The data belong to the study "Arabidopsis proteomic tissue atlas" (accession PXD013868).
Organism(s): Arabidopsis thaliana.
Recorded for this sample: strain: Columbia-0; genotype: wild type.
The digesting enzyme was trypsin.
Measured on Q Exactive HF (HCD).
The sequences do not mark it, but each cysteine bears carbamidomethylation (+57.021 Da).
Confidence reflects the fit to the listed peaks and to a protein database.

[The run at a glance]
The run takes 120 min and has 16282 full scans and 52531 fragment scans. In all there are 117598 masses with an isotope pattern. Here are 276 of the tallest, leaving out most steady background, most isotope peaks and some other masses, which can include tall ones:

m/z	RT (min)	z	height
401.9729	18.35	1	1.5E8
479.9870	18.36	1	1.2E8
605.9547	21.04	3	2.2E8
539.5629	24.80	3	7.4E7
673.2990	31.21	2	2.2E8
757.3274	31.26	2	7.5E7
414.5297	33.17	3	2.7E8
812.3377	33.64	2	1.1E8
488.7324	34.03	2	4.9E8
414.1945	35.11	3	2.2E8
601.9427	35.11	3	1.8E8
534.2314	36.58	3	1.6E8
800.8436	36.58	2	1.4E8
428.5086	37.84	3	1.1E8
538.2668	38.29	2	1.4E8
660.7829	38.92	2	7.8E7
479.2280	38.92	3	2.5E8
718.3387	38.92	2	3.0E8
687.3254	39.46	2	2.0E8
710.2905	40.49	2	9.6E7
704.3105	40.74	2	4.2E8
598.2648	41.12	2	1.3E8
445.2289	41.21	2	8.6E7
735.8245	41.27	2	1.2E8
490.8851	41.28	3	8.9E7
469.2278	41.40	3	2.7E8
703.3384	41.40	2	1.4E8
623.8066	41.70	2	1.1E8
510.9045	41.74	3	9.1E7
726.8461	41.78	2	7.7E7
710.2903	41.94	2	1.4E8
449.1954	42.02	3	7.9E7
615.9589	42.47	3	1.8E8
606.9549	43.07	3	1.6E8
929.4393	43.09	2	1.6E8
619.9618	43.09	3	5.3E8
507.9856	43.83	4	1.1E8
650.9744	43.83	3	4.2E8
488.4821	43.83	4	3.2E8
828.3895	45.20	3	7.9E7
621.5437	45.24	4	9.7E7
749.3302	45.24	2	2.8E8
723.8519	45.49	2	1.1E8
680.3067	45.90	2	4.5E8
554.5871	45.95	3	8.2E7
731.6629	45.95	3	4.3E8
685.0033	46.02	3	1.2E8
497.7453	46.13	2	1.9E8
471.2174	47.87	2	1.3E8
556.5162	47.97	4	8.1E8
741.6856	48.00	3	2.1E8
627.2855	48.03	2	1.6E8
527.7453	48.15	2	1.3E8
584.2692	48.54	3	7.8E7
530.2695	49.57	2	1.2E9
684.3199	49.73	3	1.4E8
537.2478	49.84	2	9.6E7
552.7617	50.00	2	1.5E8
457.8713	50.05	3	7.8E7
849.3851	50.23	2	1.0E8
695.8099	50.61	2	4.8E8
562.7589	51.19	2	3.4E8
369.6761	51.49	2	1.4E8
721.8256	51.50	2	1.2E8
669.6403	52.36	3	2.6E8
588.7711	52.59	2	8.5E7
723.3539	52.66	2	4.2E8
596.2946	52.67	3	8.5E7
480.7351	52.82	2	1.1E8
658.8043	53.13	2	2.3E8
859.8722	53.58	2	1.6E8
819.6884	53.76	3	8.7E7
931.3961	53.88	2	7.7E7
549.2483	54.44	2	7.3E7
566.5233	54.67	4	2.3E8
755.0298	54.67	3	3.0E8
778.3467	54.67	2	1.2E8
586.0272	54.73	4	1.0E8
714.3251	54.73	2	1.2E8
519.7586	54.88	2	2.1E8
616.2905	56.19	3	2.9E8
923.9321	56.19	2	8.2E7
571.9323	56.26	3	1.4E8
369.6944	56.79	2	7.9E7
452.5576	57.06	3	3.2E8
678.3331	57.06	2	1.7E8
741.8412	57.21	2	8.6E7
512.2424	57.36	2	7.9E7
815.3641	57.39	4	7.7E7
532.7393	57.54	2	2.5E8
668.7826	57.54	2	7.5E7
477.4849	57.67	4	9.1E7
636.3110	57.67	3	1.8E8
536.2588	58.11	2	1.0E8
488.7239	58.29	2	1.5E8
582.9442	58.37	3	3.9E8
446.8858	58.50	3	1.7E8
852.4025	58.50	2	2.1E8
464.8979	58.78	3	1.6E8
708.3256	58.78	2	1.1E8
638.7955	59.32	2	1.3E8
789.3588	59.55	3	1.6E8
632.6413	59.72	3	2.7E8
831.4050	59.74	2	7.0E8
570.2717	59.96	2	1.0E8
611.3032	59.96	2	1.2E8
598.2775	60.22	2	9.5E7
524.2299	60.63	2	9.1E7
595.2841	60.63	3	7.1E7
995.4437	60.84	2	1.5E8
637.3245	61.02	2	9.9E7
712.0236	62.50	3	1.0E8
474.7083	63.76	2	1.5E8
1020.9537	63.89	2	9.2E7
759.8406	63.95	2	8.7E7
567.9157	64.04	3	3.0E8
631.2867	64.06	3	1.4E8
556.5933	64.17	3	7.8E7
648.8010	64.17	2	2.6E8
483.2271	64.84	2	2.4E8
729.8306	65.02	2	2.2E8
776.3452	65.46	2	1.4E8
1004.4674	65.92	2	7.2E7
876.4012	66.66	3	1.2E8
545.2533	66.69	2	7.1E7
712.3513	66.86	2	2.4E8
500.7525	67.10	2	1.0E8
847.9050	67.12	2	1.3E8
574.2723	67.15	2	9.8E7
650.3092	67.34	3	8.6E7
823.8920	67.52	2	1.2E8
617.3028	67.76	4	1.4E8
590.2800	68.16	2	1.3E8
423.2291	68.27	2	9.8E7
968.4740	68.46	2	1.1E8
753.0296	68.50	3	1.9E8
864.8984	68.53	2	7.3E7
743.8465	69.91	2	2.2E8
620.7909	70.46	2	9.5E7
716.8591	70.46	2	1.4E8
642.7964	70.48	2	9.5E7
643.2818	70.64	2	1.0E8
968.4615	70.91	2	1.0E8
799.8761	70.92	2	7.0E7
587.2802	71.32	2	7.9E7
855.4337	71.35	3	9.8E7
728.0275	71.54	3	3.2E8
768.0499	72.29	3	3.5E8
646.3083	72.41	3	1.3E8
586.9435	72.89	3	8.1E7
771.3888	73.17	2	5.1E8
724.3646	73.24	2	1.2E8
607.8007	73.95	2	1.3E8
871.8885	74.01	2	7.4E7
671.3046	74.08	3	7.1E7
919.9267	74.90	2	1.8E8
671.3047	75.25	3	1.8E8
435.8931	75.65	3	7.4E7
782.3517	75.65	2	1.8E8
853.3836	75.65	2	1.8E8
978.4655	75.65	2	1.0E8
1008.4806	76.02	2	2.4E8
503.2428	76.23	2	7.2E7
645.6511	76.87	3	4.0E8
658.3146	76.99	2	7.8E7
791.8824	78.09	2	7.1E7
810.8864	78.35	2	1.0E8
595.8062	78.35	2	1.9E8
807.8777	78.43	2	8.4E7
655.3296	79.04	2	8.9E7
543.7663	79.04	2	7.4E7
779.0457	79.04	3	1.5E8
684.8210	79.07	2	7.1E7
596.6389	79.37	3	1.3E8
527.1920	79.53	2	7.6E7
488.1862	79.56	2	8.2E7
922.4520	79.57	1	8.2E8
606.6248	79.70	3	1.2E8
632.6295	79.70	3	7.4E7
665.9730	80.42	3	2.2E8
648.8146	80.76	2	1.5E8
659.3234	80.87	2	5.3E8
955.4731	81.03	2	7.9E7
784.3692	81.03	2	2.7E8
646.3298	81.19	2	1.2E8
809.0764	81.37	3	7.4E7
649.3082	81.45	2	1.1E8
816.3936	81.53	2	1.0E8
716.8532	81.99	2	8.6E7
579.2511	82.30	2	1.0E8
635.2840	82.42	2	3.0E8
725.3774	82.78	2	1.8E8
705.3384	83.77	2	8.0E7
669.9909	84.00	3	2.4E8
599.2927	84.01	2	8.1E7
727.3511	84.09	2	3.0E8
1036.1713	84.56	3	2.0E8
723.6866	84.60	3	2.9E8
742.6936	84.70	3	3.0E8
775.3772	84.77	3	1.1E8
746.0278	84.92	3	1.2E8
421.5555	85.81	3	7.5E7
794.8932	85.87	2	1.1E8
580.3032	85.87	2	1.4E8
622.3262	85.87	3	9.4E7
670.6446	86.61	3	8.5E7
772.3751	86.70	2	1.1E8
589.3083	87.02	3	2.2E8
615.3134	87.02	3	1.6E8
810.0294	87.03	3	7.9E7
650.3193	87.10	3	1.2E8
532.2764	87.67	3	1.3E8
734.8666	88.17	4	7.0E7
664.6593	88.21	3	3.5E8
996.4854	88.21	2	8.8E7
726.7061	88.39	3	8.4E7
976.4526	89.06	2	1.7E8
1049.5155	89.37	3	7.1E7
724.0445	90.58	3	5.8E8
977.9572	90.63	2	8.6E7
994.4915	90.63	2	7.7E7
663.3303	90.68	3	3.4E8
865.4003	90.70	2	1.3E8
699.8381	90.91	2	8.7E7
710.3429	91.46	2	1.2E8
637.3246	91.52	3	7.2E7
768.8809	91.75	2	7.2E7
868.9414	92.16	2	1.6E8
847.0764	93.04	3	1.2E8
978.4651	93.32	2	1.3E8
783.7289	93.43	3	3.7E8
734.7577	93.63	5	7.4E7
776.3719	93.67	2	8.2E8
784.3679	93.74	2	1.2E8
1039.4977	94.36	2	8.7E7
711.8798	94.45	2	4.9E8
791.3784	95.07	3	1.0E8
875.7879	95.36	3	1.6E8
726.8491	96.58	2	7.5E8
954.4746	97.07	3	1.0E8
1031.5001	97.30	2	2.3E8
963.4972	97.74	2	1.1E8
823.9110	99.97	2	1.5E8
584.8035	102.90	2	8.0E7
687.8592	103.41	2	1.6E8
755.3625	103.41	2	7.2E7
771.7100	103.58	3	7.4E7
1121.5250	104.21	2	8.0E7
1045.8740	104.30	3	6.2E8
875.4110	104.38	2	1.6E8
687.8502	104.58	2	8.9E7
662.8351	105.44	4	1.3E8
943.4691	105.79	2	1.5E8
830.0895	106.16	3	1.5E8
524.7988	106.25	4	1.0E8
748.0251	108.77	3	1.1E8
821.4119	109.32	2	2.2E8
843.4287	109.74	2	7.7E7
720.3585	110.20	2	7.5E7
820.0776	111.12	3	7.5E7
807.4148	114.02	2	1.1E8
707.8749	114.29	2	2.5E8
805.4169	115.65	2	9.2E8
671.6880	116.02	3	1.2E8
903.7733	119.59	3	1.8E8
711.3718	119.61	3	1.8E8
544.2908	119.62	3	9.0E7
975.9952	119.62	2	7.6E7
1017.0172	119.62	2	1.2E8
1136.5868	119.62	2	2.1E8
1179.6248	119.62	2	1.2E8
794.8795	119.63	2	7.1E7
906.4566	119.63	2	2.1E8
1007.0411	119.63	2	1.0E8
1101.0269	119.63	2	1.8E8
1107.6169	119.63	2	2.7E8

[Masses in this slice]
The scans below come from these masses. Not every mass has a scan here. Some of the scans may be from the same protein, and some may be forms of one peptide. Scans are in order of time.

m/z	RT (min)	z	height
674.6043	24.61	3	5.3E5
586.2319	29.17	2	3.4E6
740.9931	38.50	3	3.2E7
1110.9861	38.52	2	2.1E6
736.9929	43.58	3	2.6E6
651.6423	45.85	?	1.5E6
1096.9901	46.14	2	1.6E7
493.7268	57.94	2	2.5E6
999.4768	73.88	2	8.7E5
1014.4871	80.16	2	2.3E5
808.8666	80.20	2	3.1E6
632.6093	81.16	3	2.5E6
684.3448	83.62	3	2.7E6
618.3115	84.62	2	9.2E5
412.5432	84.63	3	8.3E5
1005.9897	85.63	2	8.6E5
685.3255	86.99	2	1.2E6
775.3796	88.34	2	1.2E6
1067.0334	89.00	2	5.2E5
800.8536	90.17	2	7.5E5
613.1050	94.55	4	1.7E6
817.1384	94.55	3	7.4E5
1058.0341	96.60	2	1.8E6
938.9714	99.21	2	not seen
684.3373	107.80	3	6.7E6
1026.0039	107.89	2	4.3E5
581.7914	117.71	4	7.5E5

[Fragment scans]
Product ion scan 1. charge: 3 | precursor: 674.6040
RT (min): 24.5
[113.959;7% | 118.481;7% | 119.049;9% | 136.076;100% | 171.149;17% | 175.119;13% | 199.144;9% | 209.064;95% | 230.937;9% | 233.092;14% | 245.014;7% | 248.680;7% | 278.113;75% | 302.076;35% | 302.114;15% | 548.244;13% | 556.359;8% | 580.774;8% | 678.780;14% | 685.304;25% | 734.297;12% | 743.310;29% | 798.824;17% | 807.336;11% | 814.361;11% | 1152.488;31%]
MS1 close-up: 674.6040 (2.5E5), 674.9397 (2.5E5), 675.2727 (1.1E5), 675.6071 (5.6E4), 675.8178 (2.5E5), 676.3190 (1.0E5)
Fragment annotation:
- 175.119: y1+
- 548.244: y5+
- 685.304: y6+
- 678.780: y13++
- 743.310: y14++
- 807.336: y15++
- 278.113: b2+
- 734.297: y14-H2O++
- 798.824: y15-NH3++
- 136.076: imm. Y
Call: YNMQENNGAGEEHGSNDR 90%
Source protein: SIT4 phosphatase-associated family protein (At3g45190, F4J5I0)

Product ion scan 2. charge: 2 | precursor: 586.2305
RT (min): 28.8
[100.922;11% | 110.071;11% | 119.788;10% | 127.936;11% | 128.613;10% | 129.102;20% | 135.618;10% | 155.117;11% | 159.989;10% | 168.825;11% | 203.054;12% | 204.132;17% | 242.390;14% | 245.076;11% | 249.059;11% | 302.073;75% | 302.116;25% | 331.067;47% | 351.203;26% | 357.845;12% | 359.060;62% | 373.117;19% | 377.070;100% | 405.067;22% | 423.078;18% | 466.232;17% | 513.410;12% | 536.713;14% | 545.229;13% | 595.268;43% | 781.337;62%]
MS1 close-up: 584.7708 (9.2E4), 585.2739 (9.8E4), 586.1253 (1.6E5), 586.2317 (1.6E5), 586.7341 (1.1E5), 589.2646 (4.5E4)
Fragment annotation:
- 204.132: y2+
- 351.203: y3+
- 466.232: y4+
- 595.268: y5+
- 781.337: y7+
- 129.102: y1-H2O+
- 373.117: b3-H2O+
Call: ENM(+15.99)GEEDFGK 99%
Source protein: ARF guanine-nucleotide exchange factor GNOM (GN, Q42510)

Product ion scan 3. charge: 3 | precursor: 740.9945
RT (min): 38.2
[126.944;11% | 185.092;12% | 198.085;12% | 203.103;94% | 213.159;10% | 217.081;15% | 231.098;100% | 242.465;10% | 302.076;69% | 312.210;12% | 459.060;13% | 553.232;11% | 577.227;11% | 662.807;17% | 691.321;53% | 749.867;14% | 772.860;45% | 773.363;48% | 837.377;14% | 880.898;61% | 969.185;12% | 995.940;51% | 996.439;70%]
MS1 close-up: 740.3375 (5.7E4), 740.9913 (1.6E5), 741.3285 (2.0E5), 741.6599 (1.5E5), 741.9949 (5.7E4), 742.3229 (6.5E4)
Fragment annotation:
- 662.807: y13++
- 691.321: y14++
- 772.860: y15++
- 837.377: y16++
- 880.898: y17++
- 995.940: y19++
- 231.098: b2+
- 203.103: a2+
- 217.081: int. ES
- 773.363: y15++ iso1
- 996.439: y19++ iso1
Call: TETESEYGSGGGGRTEVEYGR 90%
Source protein: Uncharacterized protein At5g39570 (At5g39570, Q9FKA5)

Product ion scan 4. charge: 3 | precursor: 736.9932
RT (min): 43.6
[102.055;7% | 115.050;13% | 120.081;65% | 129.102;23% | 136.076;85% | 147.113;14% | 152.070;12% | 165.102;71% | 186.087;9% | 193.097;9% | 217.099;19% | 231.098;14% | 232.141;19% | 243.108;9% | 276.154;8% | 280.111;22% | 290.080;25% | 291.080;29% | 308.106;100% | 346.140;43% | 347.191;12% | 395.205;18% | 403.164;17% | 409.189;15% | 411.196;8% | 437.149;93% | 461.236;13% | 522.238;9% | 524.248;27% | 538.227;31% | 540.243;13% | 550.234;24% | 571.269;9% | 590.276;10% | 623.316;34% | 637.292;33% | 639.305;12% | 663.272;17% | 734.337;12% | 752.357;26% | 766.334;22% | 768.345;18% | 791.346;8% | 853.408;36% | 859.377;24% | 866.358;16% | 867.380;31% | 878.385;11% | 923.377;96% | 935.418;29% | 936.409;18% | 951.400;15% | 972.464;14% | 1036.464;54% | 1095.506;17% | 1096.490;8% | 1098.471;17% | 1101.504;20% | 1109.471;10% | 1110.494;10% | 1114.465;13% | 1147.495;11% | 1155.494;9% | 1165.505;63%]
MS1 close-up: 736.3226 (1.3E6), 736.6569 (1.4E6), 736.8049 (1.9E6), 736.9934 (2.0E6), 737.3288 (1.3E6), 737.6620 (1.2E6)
Fragment annotation: no ion series assigned
Call: not identified

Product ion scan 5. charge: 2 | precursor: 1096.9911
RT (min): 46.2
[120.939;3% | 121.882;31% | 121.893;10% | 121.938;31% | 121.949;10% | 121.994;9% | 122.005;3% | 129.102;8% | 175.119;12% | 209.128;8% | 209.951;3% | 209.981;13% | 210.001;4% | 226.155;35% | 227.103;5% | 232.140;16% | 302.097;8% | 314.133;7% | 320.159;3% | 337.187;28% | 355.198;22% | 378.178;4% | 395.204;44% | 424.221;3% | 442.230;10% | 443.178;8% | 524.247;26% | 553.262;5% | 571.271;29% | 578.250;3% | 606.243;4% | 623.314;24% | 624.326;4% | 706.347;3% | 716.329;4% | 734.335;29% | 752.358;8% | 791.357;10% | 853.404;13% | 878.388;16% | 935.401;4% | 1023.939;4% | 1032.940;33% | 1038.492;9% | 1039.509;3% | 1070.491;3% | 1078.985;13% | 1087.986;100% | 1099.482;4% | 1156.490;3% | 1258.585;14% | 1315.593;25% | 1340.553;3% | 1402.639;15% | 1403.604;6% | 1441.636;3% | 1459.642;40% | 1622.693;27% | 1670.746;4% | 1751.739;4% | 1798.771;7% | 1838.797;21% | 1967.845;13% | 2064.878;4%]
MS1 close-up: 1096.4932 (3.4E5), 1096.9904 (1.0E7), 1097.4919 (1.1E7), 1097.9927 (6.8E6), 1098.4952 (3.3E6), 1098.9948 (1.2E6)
Fragment annotation:
- 175.119: y1+
- 232.140: y2+
- 395.204: y3+
- 524.247: y4+
- 623.314: y5+
- 752.358: y6+
- 853.404: y7+
- 1038.492: y9+
- 1258.585: y11+
- 1315.593: y12+
- 1402.639: y13+
- 1459.642: y14+
- 1622.693: y15+
- 1751.739: y16+
- 1838.797: y17+
- 1967.845: y18+
- 2064.878: y19+
- 1032.940: y19++
- 226.155: b2+
- 355.198: b3+
- 442.230: b4+
- 571.271: b5+
- 734.335: b6+
- 791.357: b7+
- 878.388: b8+
- 935.401: b9+
- 578.250: b11++
- 1441.636: b14+
- 1798.771: b17+
- 378.178: y3-NH3+
- 1023.939: y19-H2O++
- 209.128: b2-NH3+
- 337.187: b3-H2O+
- 424.221: b4-H2O+
- 553.262: b5-H2O+
- 716.329: b6-H2O+
- 1087.986: precursor-H2O++
- 227.103: int. PE
- 314.133: int. PES
- 443.178: int. PESE
- 606.243: int. PESEY
Call: KPESEYGSGYGGQTEVEYGR 99%
Source protein: Uncharacterized protein At5g39570 (At5g39570, Q9FKA5)

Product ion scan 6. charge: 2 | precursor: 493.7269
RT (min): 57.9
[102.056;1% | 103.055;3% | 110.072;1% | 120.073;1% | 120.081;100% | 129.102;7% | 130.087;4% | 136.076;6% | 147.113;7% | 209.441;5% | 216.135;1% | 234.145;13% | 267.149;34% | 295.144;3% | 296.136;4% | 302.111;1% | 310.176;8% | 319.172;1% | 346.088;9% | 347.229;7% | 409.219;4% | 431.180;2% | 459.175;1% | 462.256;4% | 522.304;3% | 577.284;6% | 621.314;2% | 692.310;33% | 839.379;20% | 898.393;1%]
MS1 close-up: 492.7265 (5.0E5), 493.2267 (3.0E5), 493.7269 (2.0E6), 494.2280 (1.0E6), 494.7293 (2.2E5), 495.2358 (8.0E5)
Fragment annotation:
- 147.113: y1+
- 234.145: y2+
- 347.229: y3+
- 462.256: y4+
- 577.284: y5+
- 692.310: y6+
- 839.379: y7+
- 295.144: b2+
- 129.102: y1-H2O+
- 130.087: y1-NH3+
- 216.135: y2-H2O+
- 267.149: a2+
- 346.088: int. DDD
- 431.180: int. DDLS
- 459.175: int. DDDL
- 120.081: imm. F
Call: FFDDDLSK 50%; FFDDDISK 50%
Leucine and isoleucine cannot be told apart here.
Source protein: E3 ubiquitin-protein ligase RZFP34 (RZPF34, Q9FFB6)

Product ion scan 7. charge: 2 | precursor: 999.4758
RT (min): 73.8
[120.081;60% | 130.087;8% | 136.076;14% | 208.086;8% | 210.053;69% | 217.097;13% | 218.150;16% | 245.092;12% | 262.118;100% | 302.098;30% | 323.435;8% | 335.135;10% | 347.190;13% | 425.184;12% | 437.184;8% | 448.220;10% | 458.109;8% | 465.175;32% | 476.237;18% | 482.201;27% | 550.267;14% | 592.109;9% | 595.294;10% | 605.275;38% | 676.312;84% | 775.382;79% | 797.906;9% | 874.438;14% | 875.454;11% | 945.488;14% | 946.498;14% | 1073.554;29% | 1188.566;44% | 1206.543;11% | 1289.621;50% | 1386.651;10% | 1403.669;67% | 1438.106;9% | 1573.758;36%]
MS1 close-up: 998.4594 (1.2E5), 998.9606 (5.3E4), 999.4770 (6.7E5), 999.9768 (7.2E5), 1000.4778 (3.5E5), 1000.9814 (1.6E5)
Fragment annotation:
- 218.150: y2+
- 347.190: y3+
- 476.237: y4+
- 605.275: y5+
- 676.312: y6+
- 775.382: y7+
- 874.438: y8+
- 945.488: y9+
- 1073.554: y10+
- 1188.566: y11+
- 1289.621: y12+
- 1403.669: y13+
- 1573.758: y15+
- 262.118: b2+
- 425.184: b3+
- 482.201: b4+
- 595.294: b5+
- 130.087: y1-NH3+
- 1386.651: y13-NH3+
- 245.092: b2-NH3+
- 465.175: b4-NH3+
- 1206.543: b11-NH3+
- 335.135: int. NYG
- 448.220: int. NYGL
- 120.081: imm. F
- 136.076: imm. Y
- 946.498: y9+ iso1
Call: FNYGLNTDQAVVAEEEAK 99%
Source protein: Glutathione S-transferase F3 (GSTF3, Q9SLM6)

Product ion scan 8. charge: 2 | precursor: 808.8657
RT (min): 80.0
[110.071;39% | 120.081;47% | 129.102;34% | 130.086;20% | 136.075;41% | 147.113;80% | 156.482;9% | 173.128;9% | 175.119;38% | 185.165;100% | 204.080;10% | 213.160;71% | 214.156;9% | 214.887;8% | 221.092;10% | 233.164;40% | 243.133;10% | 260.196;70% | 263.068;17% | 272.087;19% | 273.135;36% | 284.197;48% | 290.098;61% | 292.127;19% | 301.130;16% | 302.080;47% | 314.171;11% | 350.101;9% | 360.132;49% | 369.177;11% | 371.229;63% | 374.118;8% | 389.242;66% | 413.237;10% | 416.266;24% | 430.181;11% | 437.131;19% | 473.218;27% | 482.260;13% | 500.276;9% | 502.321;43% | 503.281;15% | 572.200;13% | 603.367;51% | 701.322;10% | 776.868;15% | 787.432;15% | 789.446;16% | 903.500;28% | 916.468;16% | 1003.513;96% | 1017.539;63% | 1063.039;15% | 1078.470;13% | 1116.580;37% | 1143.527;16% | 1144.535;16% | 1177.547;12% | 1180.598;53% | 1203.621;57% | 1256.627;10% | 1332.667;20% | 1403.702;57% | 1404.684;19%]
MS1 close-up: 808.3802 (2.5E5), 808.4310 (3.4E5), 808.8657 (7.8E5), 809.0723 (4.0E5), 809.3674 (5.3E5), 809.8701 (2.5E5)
Fragment annotation:
- 147.113: y1+
- 260.196: y2+
- 389.242: y3+
- 502.321: y4+
- 603.367: y5+
- 789.446: y6+
- 903.500: y7+
- 1017.539: y8+
- 1180.598: y9+
- 290.098: b3+
- 437.131: b4+
- 129.102: y1-H2O+
- 130.086: y1-NH3+
- 371.229: y3-H2O+
- 500.276: y8-H2O++
- 272.087: b3-H2O+
- 776.868: precursor-CH4SO++
- 350.101: int. SDM(+15.99)
- 136.075: imm. Y
Call: SSDM(+15.99)YNNWTIELK 99%
Source protein: Aspartate aminotransferase, cytoplasmic isozyme 1 (ASP2, P46645)

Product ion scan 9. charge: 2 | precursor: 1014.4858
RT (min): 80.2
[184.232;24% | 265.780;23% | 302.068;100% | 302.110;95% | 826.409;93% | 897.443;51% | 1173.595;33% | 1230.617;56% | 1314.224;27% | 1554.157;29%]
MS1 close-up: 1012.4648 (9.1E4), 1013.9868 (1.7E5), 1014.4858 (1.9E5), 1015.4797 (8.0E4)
Fragment annotation:
- 826.409: y6+
- 897.443: y7+
- 1173.595: y9+
- 1230.617: y10+
Call: TVM(+15.99)AGGTYGYLAPEYVYR as its M+1 isotope 60%
Source protein: C-type lectin receptor-like tyrosine-protein kinase At1g52310 (At1g52310, Q9C823), if the peptide is right

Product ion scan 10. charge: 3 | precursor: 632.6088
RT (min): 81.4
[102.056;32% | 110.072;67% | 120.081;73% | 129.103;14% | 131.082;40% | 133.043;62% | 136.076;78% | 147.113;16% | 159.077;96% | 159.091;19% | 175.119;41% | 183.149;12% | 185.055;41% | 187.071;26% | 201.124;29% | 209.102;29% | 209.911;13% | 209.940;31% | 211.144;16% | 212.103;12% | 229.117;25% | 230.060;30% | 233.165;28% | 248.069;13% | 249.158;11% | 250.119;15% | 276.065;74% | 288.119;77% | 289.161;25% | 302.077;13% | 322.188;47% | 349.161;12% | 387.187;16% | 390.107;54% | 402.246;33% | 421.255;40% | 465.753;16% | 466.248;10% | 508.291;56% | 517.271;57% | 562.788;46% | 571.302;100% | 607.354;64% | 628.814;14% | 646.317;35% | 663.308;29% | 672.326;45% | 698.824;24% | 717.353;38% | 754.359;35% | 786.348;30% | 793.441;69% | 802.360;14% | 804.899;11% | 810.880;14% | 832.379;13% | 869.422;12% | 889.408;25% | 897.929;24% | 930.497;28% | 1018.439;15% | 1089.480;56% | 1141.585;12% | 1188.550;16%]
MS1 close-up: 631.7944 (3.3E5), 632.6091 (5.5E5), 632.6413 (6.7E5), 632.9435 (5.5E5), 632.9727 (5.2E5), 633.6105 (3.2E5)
Fragment annotation:
- 175.119: y1+
- 421.255: y3+
- 508.291: y4+
- 607.354: y5+
- 793.441: y6+
- 930.497: y7+
- 465.753: y7++
- 1141.585: y9+
- 571.302: y9++
- 628.814: y10++
- 672.326: y11++
- 810.880: y13++
- 276.065: b2+
- 390.107: b3+
- 562.788: y9-NH3++
- 802.360: y13-NH3++
- 133.043: a1+
- 248.069: a2+
- 212.103: int. PN
- 349.161: int. PNH
- 110.072: imm. H
- 120.081: imm. F
- 136.076: imm. Y
- 159.091: imm. W
Call: CDNYSDPNHWVSFVR 99%
Source protein: ARF guanine-nucleotide exchange factor GNOM (GN, Q42510)

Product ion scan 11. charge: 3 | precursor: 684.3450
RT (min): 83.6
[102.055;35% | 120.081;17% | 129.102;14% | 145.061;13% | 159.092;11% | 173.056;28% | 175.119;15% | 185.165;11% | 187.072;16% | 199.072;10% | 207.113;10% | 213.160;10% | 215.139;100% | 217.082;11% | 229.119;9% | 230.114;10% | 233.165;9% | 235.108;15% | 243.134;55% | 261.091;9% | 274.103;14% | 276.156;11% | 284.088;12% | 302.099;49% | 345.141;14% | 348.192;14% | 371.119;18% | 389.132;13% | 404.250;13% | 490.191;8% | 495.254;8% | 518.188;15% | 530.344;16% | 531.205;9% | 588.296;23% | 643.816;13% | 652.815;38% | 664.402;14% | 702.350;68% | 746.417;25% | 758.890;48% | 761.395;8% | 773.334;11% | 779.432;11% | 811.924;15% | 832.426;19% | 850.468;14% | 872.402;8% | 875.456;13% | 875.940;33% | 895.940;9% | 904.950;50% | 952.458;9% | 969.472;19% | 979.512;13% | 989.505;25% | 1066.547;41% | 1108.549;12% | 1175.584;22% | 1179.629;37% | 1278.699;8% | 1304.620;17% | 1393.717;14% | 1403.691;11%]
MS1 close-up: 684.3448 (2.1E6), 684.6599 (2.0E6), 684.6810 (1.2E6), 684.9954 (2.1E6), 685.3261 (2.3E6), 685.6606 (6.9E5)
Fragment annotation:
- 276.156: y2+
- 404.250: y3+
- 664.402: y5+
- 779.432: y6+
- 850.468: y7+
- 979.512: y8+
- 1066.547: y9+
- 1179.629: y10+
- 1278.699: y11+
- 1393.717: y12+
- 761.395: y13++
- 811.924: y14++
- 904.950: y16++
- 969.472: y17++
- 243.134: b2+
- 773.334: b7+
- 872.402: b8+
- 129.102: y1-H2O+
- 895.940: y16-H2O++
- 215.139: a2+
- 345.141: int. TQD
- 102.055: imm. E
- 120.081: imm. F
Call: LEGETQDVLSEADFLKEK 99%
Source protein: Beclin-1-like protein (ATG6, Q9M367)
Probable second peptide in the scan: DGESFIVEWNESEGAVKR (3+), giving b2+ 173.056, y1+ 175.119, b3+ 302.099, b4+ 389.132, y5+ 530.344, y7+ 746.417, y8+ 875.456, y9+ 989.505, y10+ 1175.584, y11+ 1304.620, y12+ 1403.691

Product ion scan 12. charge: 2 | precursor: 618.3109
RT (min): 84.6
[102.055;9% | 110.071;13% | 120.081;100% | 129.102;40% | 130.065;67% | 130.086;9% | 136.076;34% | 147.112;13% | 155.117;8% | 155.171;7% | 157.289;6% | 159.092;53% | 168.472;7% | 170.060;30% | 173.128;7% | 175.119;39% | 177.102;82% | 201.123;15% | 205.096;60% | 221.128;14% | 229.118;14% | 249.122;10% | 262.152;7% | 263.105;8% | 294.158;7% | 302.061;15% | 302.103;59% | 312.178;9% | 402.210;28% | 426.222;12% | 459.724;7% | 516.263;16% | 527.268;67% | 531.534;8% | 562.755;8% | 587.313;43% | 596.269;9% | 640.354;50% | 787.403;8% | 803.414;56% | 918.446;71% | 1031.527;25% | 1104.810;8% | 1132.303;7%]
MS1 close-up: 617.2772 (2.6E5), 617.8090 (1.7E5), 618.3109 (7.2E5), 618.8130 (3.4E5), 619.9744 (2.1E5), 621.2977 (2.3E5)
Fragment annotation:
- 175.119: y1+
- 312.178: y2+
- 426.222: y3+
- 527.268: y4+
- 640.354: y5+
- 803.414: y6+
- 402.210: y6++
- 918.446: y7+
- 459.724: y7++
- 1031.527: y8+
- 516.263: y8++
- 205.096: b2+
- 596.269: b5+
- 177.102: a2+
- 201.123: int. LD-CO
- 229.118: int. LD
- 110.071: imm. H
- 120.081: imm. F
- 136.076: imm. Y
Call: GFLDYITNHR 99%
Source protein: Probable transcription factor At5g28040 (At5g28040, F4K5T4)

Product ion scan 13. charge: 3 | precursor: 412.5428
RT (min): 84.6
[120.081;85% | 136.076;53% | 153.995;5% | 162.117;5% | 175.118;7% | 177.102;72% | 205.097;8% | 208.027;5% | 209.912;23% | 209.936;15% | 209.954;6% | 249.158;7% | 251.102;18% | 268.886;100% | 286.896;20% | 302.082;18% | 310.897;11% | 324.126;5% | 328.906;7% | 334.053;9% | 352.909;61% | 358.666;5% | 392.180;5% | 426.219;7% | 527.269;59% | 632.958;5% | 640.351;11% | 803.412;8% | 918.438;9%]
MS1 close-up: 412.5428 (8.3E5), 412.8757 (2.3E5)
Same neutral mass as scan 12, in a different charge state and at about the same time. The peaks in common include scan 12's b2+, y1+, y3+, y4+, y5+, y6+ and y7+.
Fragment annotation:
- 175.118: y1+
- 426.219: y3+
- 527.269: y4+
- 640.351: y5+
- 803.412: y6+
- 918.438: y7+
- 205.097: b2+
- 177.102: a2+
- 392.180: int. LDY
- 120.081: imm. F
- 136.076: imm. Y
Call: GFLDYITNHR 99%
Source protein: Probable transcription factor At5g28040 (At5g28040, F4K5T4)

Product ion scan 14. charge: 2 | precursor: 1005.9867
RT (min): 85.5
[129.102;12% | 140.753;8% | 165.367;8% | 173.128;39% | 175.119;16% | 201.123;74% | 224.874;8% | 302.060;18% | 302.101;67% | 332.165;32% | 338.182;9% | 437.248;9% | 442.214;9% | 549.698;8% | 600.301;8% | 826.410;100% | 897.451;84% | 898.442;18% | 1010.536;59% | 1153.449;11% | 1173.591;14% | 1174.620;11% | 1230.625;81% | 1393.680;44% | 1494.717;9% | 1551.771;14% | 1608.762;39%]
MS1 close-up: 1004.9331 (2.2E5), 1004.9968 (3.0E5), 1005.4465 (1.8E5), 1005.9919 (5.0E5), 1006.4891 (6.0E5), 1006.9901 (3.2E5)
Fragment annotation:
- 175.119: y1+
- 338.182: y2+
- 437.248: y3+
- 826.410: y6+
- 897.451: y7+
- 1010.536: y8+
- 1173.591: y9+
- 1230.625: y10+
- 1393.680: y11+
- 1494.717: y12+
- 1551.771: y13+
- 1608.762: y14+
- 201.123: b2+
- 332.165: b3+
- 442.214: b5-H2O+
- 173.128: a2+
Call: TVMAGGTYGYLAPEYVYR 99%
Source protein: C-type lectin receptor-like tyrosine-protein kinase At1g52310 (At1g52310, Q9C823)

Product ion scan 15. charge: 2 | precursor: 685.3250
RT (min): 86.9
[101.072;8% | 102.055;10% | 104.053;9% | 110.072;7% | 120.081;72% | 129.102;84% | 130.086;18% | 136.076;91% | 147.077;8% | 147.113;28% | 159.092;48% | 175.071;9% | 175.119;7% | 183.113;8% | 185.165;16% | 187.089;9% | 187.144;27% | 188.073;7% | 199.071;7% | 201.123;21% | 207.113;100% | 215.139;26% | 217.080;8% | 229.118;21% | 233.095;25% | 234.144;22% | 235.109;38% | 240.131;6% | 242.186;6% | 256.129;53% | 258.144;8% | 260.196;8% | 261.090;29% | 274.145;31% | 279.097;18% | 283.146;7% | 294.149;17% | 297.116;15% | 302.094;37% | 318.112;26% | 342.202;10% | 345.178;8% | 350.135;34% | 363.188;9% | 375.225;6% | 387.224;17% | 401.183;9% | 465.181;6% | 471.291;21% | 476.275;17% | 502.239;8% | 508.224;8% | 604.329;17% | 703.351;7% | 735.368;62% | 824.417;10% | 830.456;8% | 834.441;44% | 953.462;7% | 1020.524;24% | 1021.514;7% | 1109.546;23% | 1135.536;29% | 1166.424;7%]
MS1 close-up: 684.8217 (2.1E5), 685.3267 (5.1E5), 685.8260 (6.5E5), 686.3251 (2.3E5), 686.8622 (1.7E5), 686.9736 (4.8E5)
Fragment annotation:
- 147.113: y1+
- 234.144: y2+
- 363.188: y3+
- 476.275: y4+
- 604.329: y5+
- 735.368: y6+
- 834.441: y7+
- 1020.524: y8+
- 1135.536: y9+
- 235.109: b2+
- 350.135: b3+
- 129.102: y1-H2O+
- 130.086: y1-NH3+
- 345.178: y3-H2O+
- 207.113: a2+
- 199.071: int. ES-H2O
- 217.080: int. ES
- 279.097: int. YD
- 401.183: int. DWV
- 465.181: int. YDW
- 101.072: imm. Q
- 102.055: imm. E
- 104.053: imm. M
- 136.076: imm. Y
- 159.092: imm. W
Call: AYDWVMQIESK 99%
Source protein: hypothetical protein (AXX17_At5g30760, A0A178UJI8)

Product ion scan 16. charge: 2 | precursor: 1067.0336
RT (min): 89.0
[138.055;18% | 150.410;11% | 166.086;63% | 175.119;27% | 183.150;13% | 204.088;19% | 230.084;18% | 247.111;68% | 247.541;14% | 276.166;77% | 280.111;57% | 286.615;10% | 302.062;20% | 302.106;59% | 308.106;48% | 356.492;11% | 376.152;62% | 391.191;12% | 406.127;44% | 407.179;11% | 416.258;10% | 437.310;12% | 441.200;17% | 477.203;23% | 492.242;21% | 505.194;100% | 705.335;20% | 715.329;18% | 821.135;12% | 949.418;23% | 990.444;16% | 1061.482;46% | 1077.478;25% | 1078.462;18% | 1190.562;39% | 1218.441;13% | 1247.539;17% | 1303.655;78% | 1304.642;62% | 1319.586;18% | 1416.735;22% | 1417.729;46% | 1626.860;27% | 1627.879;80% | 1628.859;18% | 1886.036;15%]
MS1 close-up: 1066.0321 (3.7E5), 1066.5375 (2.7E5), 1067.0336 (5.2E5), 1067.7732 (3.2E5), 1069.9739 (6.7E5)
Fragment annotation:
- 175.119: y1+
- 276.166: y2+
- 391.191: y3+
- 492.242: y4+
- 949.418: y8+
- 1077.478: y9+
- 1190.562: y10+
- 1303.655: y11+
- 1416.735: y12+
- 1626.860: y14+
- 247.111: b2+
- 376.152: b3+
- 505.194: b4+
- 715.329: b6+
- 441.200: b4-CH4SO+
- 477.203: a4+
- 406.127: int. M(+15.99)EE
- 437.310: int. PIIL
- 1417.729: y12+ iso1
Call: VM(+15.99)EEPIILLQDENVTDTR as its M+2 isotope 99%
Source protein: hypothetical protein (AXX17_At5g30760, A0A178UJI8)

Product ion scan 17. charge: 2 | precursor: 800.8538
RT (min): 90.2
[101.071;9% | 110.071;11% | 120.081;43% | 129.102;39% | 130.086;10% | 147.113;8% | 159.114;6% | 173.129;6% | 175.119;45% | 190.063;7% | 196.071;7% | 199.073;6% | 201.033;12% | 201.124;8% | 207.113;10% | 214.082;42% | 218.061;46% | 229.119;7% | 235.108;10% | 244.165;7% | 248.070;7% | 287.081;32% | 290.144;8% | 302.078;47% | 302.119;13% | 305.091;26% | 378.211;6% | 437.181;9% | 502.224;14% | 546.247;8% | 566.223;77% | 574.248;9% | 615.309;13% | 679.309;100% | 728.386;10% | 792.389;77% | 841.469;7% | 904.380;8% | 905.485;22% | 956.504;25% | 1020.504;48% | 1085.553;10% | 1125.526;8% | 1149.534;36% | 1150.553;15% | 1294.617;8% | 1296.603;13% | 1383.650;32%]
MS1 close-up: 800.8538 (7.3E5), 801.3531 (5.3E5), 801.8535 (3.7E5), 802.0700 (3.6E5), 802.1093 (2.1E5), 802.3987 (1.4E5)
Fragment annotation:
- 175.119: y1+
- 290.144: y2+
- 437.181: y3+
- 566.223: y4+
- 679.309: y5+
- 792.389: y6+
- 905.485: y7+
- 1020.504: y8+
- 1149.534: y9+
- 1296.603: y10+
- 1383.650: y11+
- 218.061: b2+
- 305.091: b3+
- 502.224: y4-CH4SO+
- 615.309: y5-CH4SO+
- 956.504: y8-CH4SO+
- 1085.553: y9-CH4SO+
- 287.081: b3-H2O+
- 904.380: b8-H2O+
- 190.063: a2+
- 201.124: int. DL-CO
- 207.113: int. SF-CO
- 229.119: int. DL
- 235.108: int. SF
- 248.070: int. CS
- 120.081: imm. F
Call: GCSFEDLLIEM(+15.99)DR 99%
Source protein: Probable methyltransferase PMT9 (At5g14430, Q8VZV7)

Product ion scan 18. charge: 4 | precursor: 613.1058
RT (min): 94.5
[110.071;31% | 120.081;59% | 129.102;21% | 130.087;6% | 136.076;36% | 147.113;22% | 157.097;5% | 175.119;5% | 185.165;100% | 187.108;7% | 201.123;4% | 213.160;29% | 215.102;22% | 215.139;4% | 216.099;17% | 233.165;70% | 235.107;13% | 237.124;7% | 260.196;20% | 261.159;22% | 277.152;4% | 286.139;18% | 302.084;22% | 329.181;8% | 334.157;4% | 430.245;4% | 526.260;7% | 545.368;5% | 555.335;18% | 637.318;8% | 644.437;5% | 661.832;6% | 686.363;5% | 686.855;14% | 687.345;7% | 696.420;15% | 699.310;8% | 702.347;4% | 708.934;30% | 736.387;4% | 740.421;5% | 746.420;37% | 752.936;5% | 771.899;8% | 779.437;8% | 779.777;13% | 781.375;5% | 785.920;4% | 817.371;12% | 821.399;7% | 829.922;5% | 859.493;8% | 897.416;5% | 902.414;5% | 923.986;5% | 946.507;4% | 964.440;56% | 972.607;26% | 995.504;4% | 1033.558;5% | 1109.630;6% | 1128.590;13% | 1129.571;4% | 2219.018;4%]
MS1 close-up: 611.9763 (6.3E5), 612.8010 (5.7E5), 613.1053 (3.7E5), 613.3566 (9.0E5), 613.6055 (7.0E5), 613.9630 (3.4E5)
Fragment annotation:
- 147.113: y1+
- 260.196: y2+
- 545.368: y5+
- 644.437: y6+
- 972.607: y10+
- 555.335: y11++
- 708.934: y14++
- 746.420: y21+++
- 779.437: y22+++
- 213.160: b2+
- 696.420: b6+
- 859.493: b7+
- 430.245: b7++
- 946.507: b8+
- 1033.558: b9+
- 129.102: y1-H2O+
- 130.087: y1-NH3+
- 185.165: a2+
- 201.123: int. SI
- 215.139: int. TI
- 216.099: int. GAS
- 329.181: int. GASI
- 110.071: imm. H
- 136.076: imm. Y
- 779.777: y22+++ iso1
Call: LVVRPMYSSPPIHGASIVATILK 99%
Source protein: Aspartate aminotransferase, cytoplasmic isozyme 1 (ASP2, P46645)

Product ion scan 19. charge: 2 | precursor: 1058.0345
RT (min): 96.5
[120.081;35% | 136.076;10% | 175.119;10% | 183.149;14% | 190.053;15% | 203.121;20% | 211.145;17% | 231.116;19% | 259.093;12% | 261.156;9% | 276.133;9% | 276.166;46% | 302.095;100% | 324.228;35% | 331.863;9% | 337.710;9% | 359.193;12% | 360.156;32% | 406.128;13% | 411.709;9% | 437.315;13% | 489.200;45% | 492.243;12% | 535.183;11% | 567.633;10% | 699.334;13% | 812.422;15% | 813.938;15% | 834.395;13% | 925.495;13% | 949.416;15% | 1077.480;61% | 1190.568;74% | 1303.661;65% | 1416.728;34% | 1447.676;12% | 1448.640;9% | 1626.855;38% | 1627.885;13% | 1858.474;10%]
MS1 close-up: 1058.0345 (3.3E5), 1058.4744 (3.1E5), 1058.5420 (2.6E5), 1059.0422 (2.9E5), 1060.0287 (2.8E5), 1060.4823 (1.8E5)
Fragment annotation:
- 175.119: y1+
- 276.166: y2+
- 492.243: y4+
- 834.395: y7+
- 949.416: y8+
- 1077.480: y9+
- 1190.568: y10+
- 1303.661: y11+
- 1416.728: y12+
- 1626.855: y14+
- 813.938: y14++
- 231.116: b2+
- 360.156: b3+
- 489.200: b4+
- 699.334: b6+
- 812.422: b7+
- 925.495: b8+
- 203.121: a2+
- 183.149: int. PI-CO
- 211.145: int. PI
- 259.093: int. EE
- 324.228: int. PII
- 437.315: int. PIIL
Call: VMEEPIILLQDENVTDTR 99%
Source protein: hypothetical protein (AXX17_At5g30760, A0A178UJI8)

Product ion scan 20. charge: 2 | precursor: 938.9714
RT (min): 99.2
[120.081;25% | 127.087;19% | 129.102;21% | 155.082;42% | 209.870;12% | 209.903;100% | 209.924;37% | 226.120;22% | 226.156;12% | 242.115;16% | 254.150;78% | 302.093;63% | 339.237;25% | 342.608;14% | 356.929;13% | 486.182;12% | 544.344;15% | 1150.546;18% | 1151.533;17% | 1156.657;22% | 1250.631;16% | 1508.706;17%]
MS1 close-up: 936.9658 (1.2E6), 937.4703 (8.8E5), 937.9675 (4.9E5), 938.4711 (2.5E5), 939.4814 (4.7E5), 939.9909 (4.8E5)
Fragment annotation: no ion series assigned
Call: no confident match

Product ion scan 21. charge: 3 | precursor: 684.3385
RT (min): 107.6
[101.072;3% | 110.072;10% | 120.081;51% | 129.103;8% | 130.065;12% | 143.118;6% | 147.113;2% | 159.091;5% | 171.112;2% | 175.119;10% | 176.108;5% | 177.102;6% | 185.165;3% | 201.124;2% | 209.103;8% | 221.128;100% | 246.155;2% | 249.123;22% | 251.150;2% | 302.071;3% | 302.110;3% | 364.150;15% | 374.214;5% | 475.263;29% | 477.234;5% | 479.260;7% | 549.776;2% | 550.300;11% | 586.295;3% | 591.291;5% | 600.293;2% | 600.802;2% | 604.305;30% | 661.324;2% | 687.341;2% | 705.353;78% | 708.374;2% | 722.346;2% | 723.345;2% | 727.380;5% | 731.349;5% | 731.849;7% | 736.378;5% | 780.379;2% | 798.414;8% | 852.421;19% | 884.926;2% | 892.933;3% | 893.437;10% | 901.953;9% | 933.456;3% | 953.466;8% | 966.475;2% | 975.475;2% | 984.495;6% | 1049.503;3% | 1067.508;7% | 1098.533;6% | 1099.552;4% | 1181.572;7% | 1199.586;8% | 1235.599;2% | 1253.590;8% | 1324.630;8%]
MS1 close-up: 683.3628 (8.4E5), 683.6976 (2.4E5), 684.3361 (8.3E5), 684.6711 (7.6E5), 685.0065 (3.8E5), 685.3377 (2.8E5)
Fragment annotation:
- 175.119: y1+
- 246.155: y2+
- 374.214: y3+
- 475.263: y4+
- 604.305: y5+
- 705.353: y6+
- 852.421: y7+
- 953.466: y8+
- 1067.508: y9+
- 1253.590: y10+
- 1324.630: y11+
- 731.349: y12++
- 901.953: y15++
- 975.475: y16++
- 249.123: b2+
- 364.150: b3+
- 477.234: b4+
- 727.380: b6+
- 798.414: b7+
- 984.495: b8+
- 1098.533: b9+
- 549.776: b9++
- 1199.586: b10+
- 600.293: b10++
- 586.295: y5-H2O+
- 687.341: y6-H2O+
- 1049.503: y9-H2O+
- 722.346: y12-H2O++
- 892.933: y15-H2O++
- 893.437: y15-NH3++
- 966.475: b8-H2O+
- 1181.572: b10-H2O+
- 591.291: b10-H2O++
- 221.128: a2+
- 209.103: int. HA
- 251.150: int. IH
- 479.260: int. DLIH
- 101.072: imm. Q
- 110.072: imm. H
- 120.081: imm. F
- 159.091: imm. W
- 731.849: y12++ iso1
Call: TFDLIHAWNTFTETQAR 99%
Source protein: Probable methyltransferase PMT9 (At5g14430, Q8VZV7)

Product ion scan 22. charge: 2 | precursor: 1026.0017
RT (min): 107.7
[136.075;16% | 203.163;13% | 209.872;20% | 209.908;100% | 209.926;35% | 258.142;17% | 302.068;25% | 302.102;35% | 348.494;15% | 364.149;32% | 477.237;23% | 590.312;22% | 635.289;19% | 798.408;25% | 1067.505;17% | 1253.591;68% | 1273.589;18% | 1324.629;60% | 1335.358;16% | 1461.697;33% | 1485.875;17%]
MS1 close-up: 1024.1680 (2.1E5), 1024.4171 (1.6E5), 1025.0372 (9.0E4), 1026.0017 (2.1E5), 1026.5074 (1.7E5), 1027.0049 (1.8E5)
Same neutral mass as scan 21, at another charge and at about the same time. Shared peaks include that scan's b3+, b4+, b7+, y9+, y10+ and y11+.
Fragment annotation:
- 1067.505: y9+
- 1253.591: y10+
- 1324.629: y11+
- 1461.697: y12+
- 364.149: b3+
- 477.237: b4+
- 590.312: b5+
- 798.408: b7+
Call: TFDLIHAWNTFTETQAR 90%
Source protein: Probable methyltransferase PMT9 (At5g14430, Q8VZV7)

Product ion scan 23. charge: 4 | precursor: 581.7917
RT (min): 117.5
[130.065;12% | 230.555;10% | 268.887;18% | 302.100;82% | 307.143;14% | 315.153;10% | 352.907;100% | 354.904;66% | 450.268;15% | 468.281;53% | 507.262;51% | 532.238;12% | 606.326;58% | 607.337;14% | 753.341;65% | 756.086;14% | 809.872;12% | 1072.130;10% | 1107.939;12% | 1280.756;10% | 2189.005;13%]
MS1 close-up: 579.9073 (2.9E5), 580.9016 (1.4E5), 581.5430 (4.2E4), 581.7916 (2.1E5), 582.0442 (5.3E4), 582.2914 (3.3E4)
Fragment annotation:
- 307.143: y2+
- 507.262: y4+
- 606.326: y5+
- 532.238: b9++
- 753.341: b13++
- 809.872: b14++
Call: ISACHHLEDVLDDLVVSLCK as its M+1 isotope 90%
Source protein: ARF guanine-nucleotide exchange factor GNOM (GN, Q42510)

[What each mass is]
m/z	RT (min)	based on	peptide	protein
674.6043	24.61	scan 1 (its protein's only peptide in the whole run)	YNMQENNGAGEEHGSNDR	SIT4 phosphatase-associated family protein (F4J5I0) (rests on one peptide)
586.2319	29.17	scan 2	ENM(+15.99)GEEDFGK	GN
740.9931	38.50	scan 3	TETESEYGSGGGGRTEVEYGR	At5g39570
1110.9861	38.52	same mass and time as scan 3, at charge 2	TETESEYGSGGGGRTEVEYGR	At5g39570
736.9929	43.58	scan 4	no label	-
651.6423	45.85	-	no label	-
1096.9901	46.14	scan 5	KPESEYGSGYGGQTEVEYGR	At5g39570
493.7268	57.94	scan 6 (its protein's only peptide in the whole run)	FFDDDLSK (I or L uncertain)	RZPF34 (rests on one peptide)
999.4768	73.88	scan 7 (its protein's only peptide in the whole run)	FNYGLNTDQAVVAEEEAK	GSTF3 (rests on one peptide)
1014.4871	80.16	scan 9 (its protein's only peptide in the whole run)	TVM(+15.99)AGGTYGYLAPEYVYR as its M+1 isotope (uncertain)	At1g52310, if the peptide is right (rests on one peptide)
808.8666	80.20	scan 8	SSDM(+15.99)YNNWTIELK	ASP2
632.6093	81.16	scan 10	CDNYSDPNHWVSFVR	GN
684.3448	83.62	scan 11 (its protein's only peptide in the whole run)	LEGETQDVLSEADFLKEK	ATG6 (rests on one peptide)
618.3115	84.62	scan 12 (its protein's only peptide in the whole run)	GFLDYITNHR	At5g28040 (rests on one peptide)
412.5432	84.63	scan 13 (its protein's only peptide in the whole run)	GFLDYITNHR	At5g28040 (rests on one peptide)
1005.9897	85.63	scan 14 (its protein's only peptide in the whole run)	TVMAGGTYGYLAPEYVYR	At1g52310 (rests on one peptide)
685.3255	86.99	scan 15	AYDWVMQIESK	hypothetical protein (A0A178UJI8)
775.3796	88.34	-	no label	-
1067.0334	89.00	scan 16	VM(+15.99)EEPIILLQDENVTDTR as its M+2 isotope	hypothetical protein (A0A178UJI8)
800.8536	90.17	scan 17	GCSFEDLLIEM(+15.99)DR	At5g14430
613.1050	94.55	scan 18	LVVRPMYSSPPIHGASIVATILK	ASP2
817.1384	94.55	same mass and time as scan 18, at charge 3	LVVRPMYSSPPIHGASIVATILK	ASP2
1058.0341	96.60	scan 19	VMEEPIILLQDENVTDTR	hypothetical protein (A0A178UJI8)
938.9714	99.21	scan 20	no label	-
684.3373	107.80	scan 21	TFDLIHAWNTFTETQAR	At5g14430
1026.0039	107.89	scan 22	TFDLIHAWNTFTETQAR	At5g14430
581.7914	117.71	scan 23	ISACHHLEDVLDDLVVSLCK as its M+1 isotope	GN

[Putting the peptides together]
- Scans 2, 10 and 23: 3 peptides of ARF guanine-nucleotide exchange factor GNOM (GN, Q42510). These scans cover residues 542-556, 827-846 and 1227-1236 of its 1451 residues.
- Scans 3 and 5: 2 peptides of Uncharacterized protein At5g39570 (At5g39570, Q9FKA5). These scans cover residues 119-138 and 152-172 of its 381 residues.
- Scans 8 and 18: 2 peptides of Aspartate aminotransferase, cytoplasmic isozyme 1 (ASP2, P46645). These scans cover residues 282-317 of its 405 residues.
- Scans 15, 16 and 19: 2 peptides of hypothetical protein (AXX17_At5g30760, A0A178UJI8). These scans cover residues 253-270 and 697-707 of its 928 residues.
- Scans 17, 21 and 22: 2 peptides of Probable methyltransferase PMT9 (At5g14430, Q8VZV7). These scans cover residues 517-546 of its 612 residues.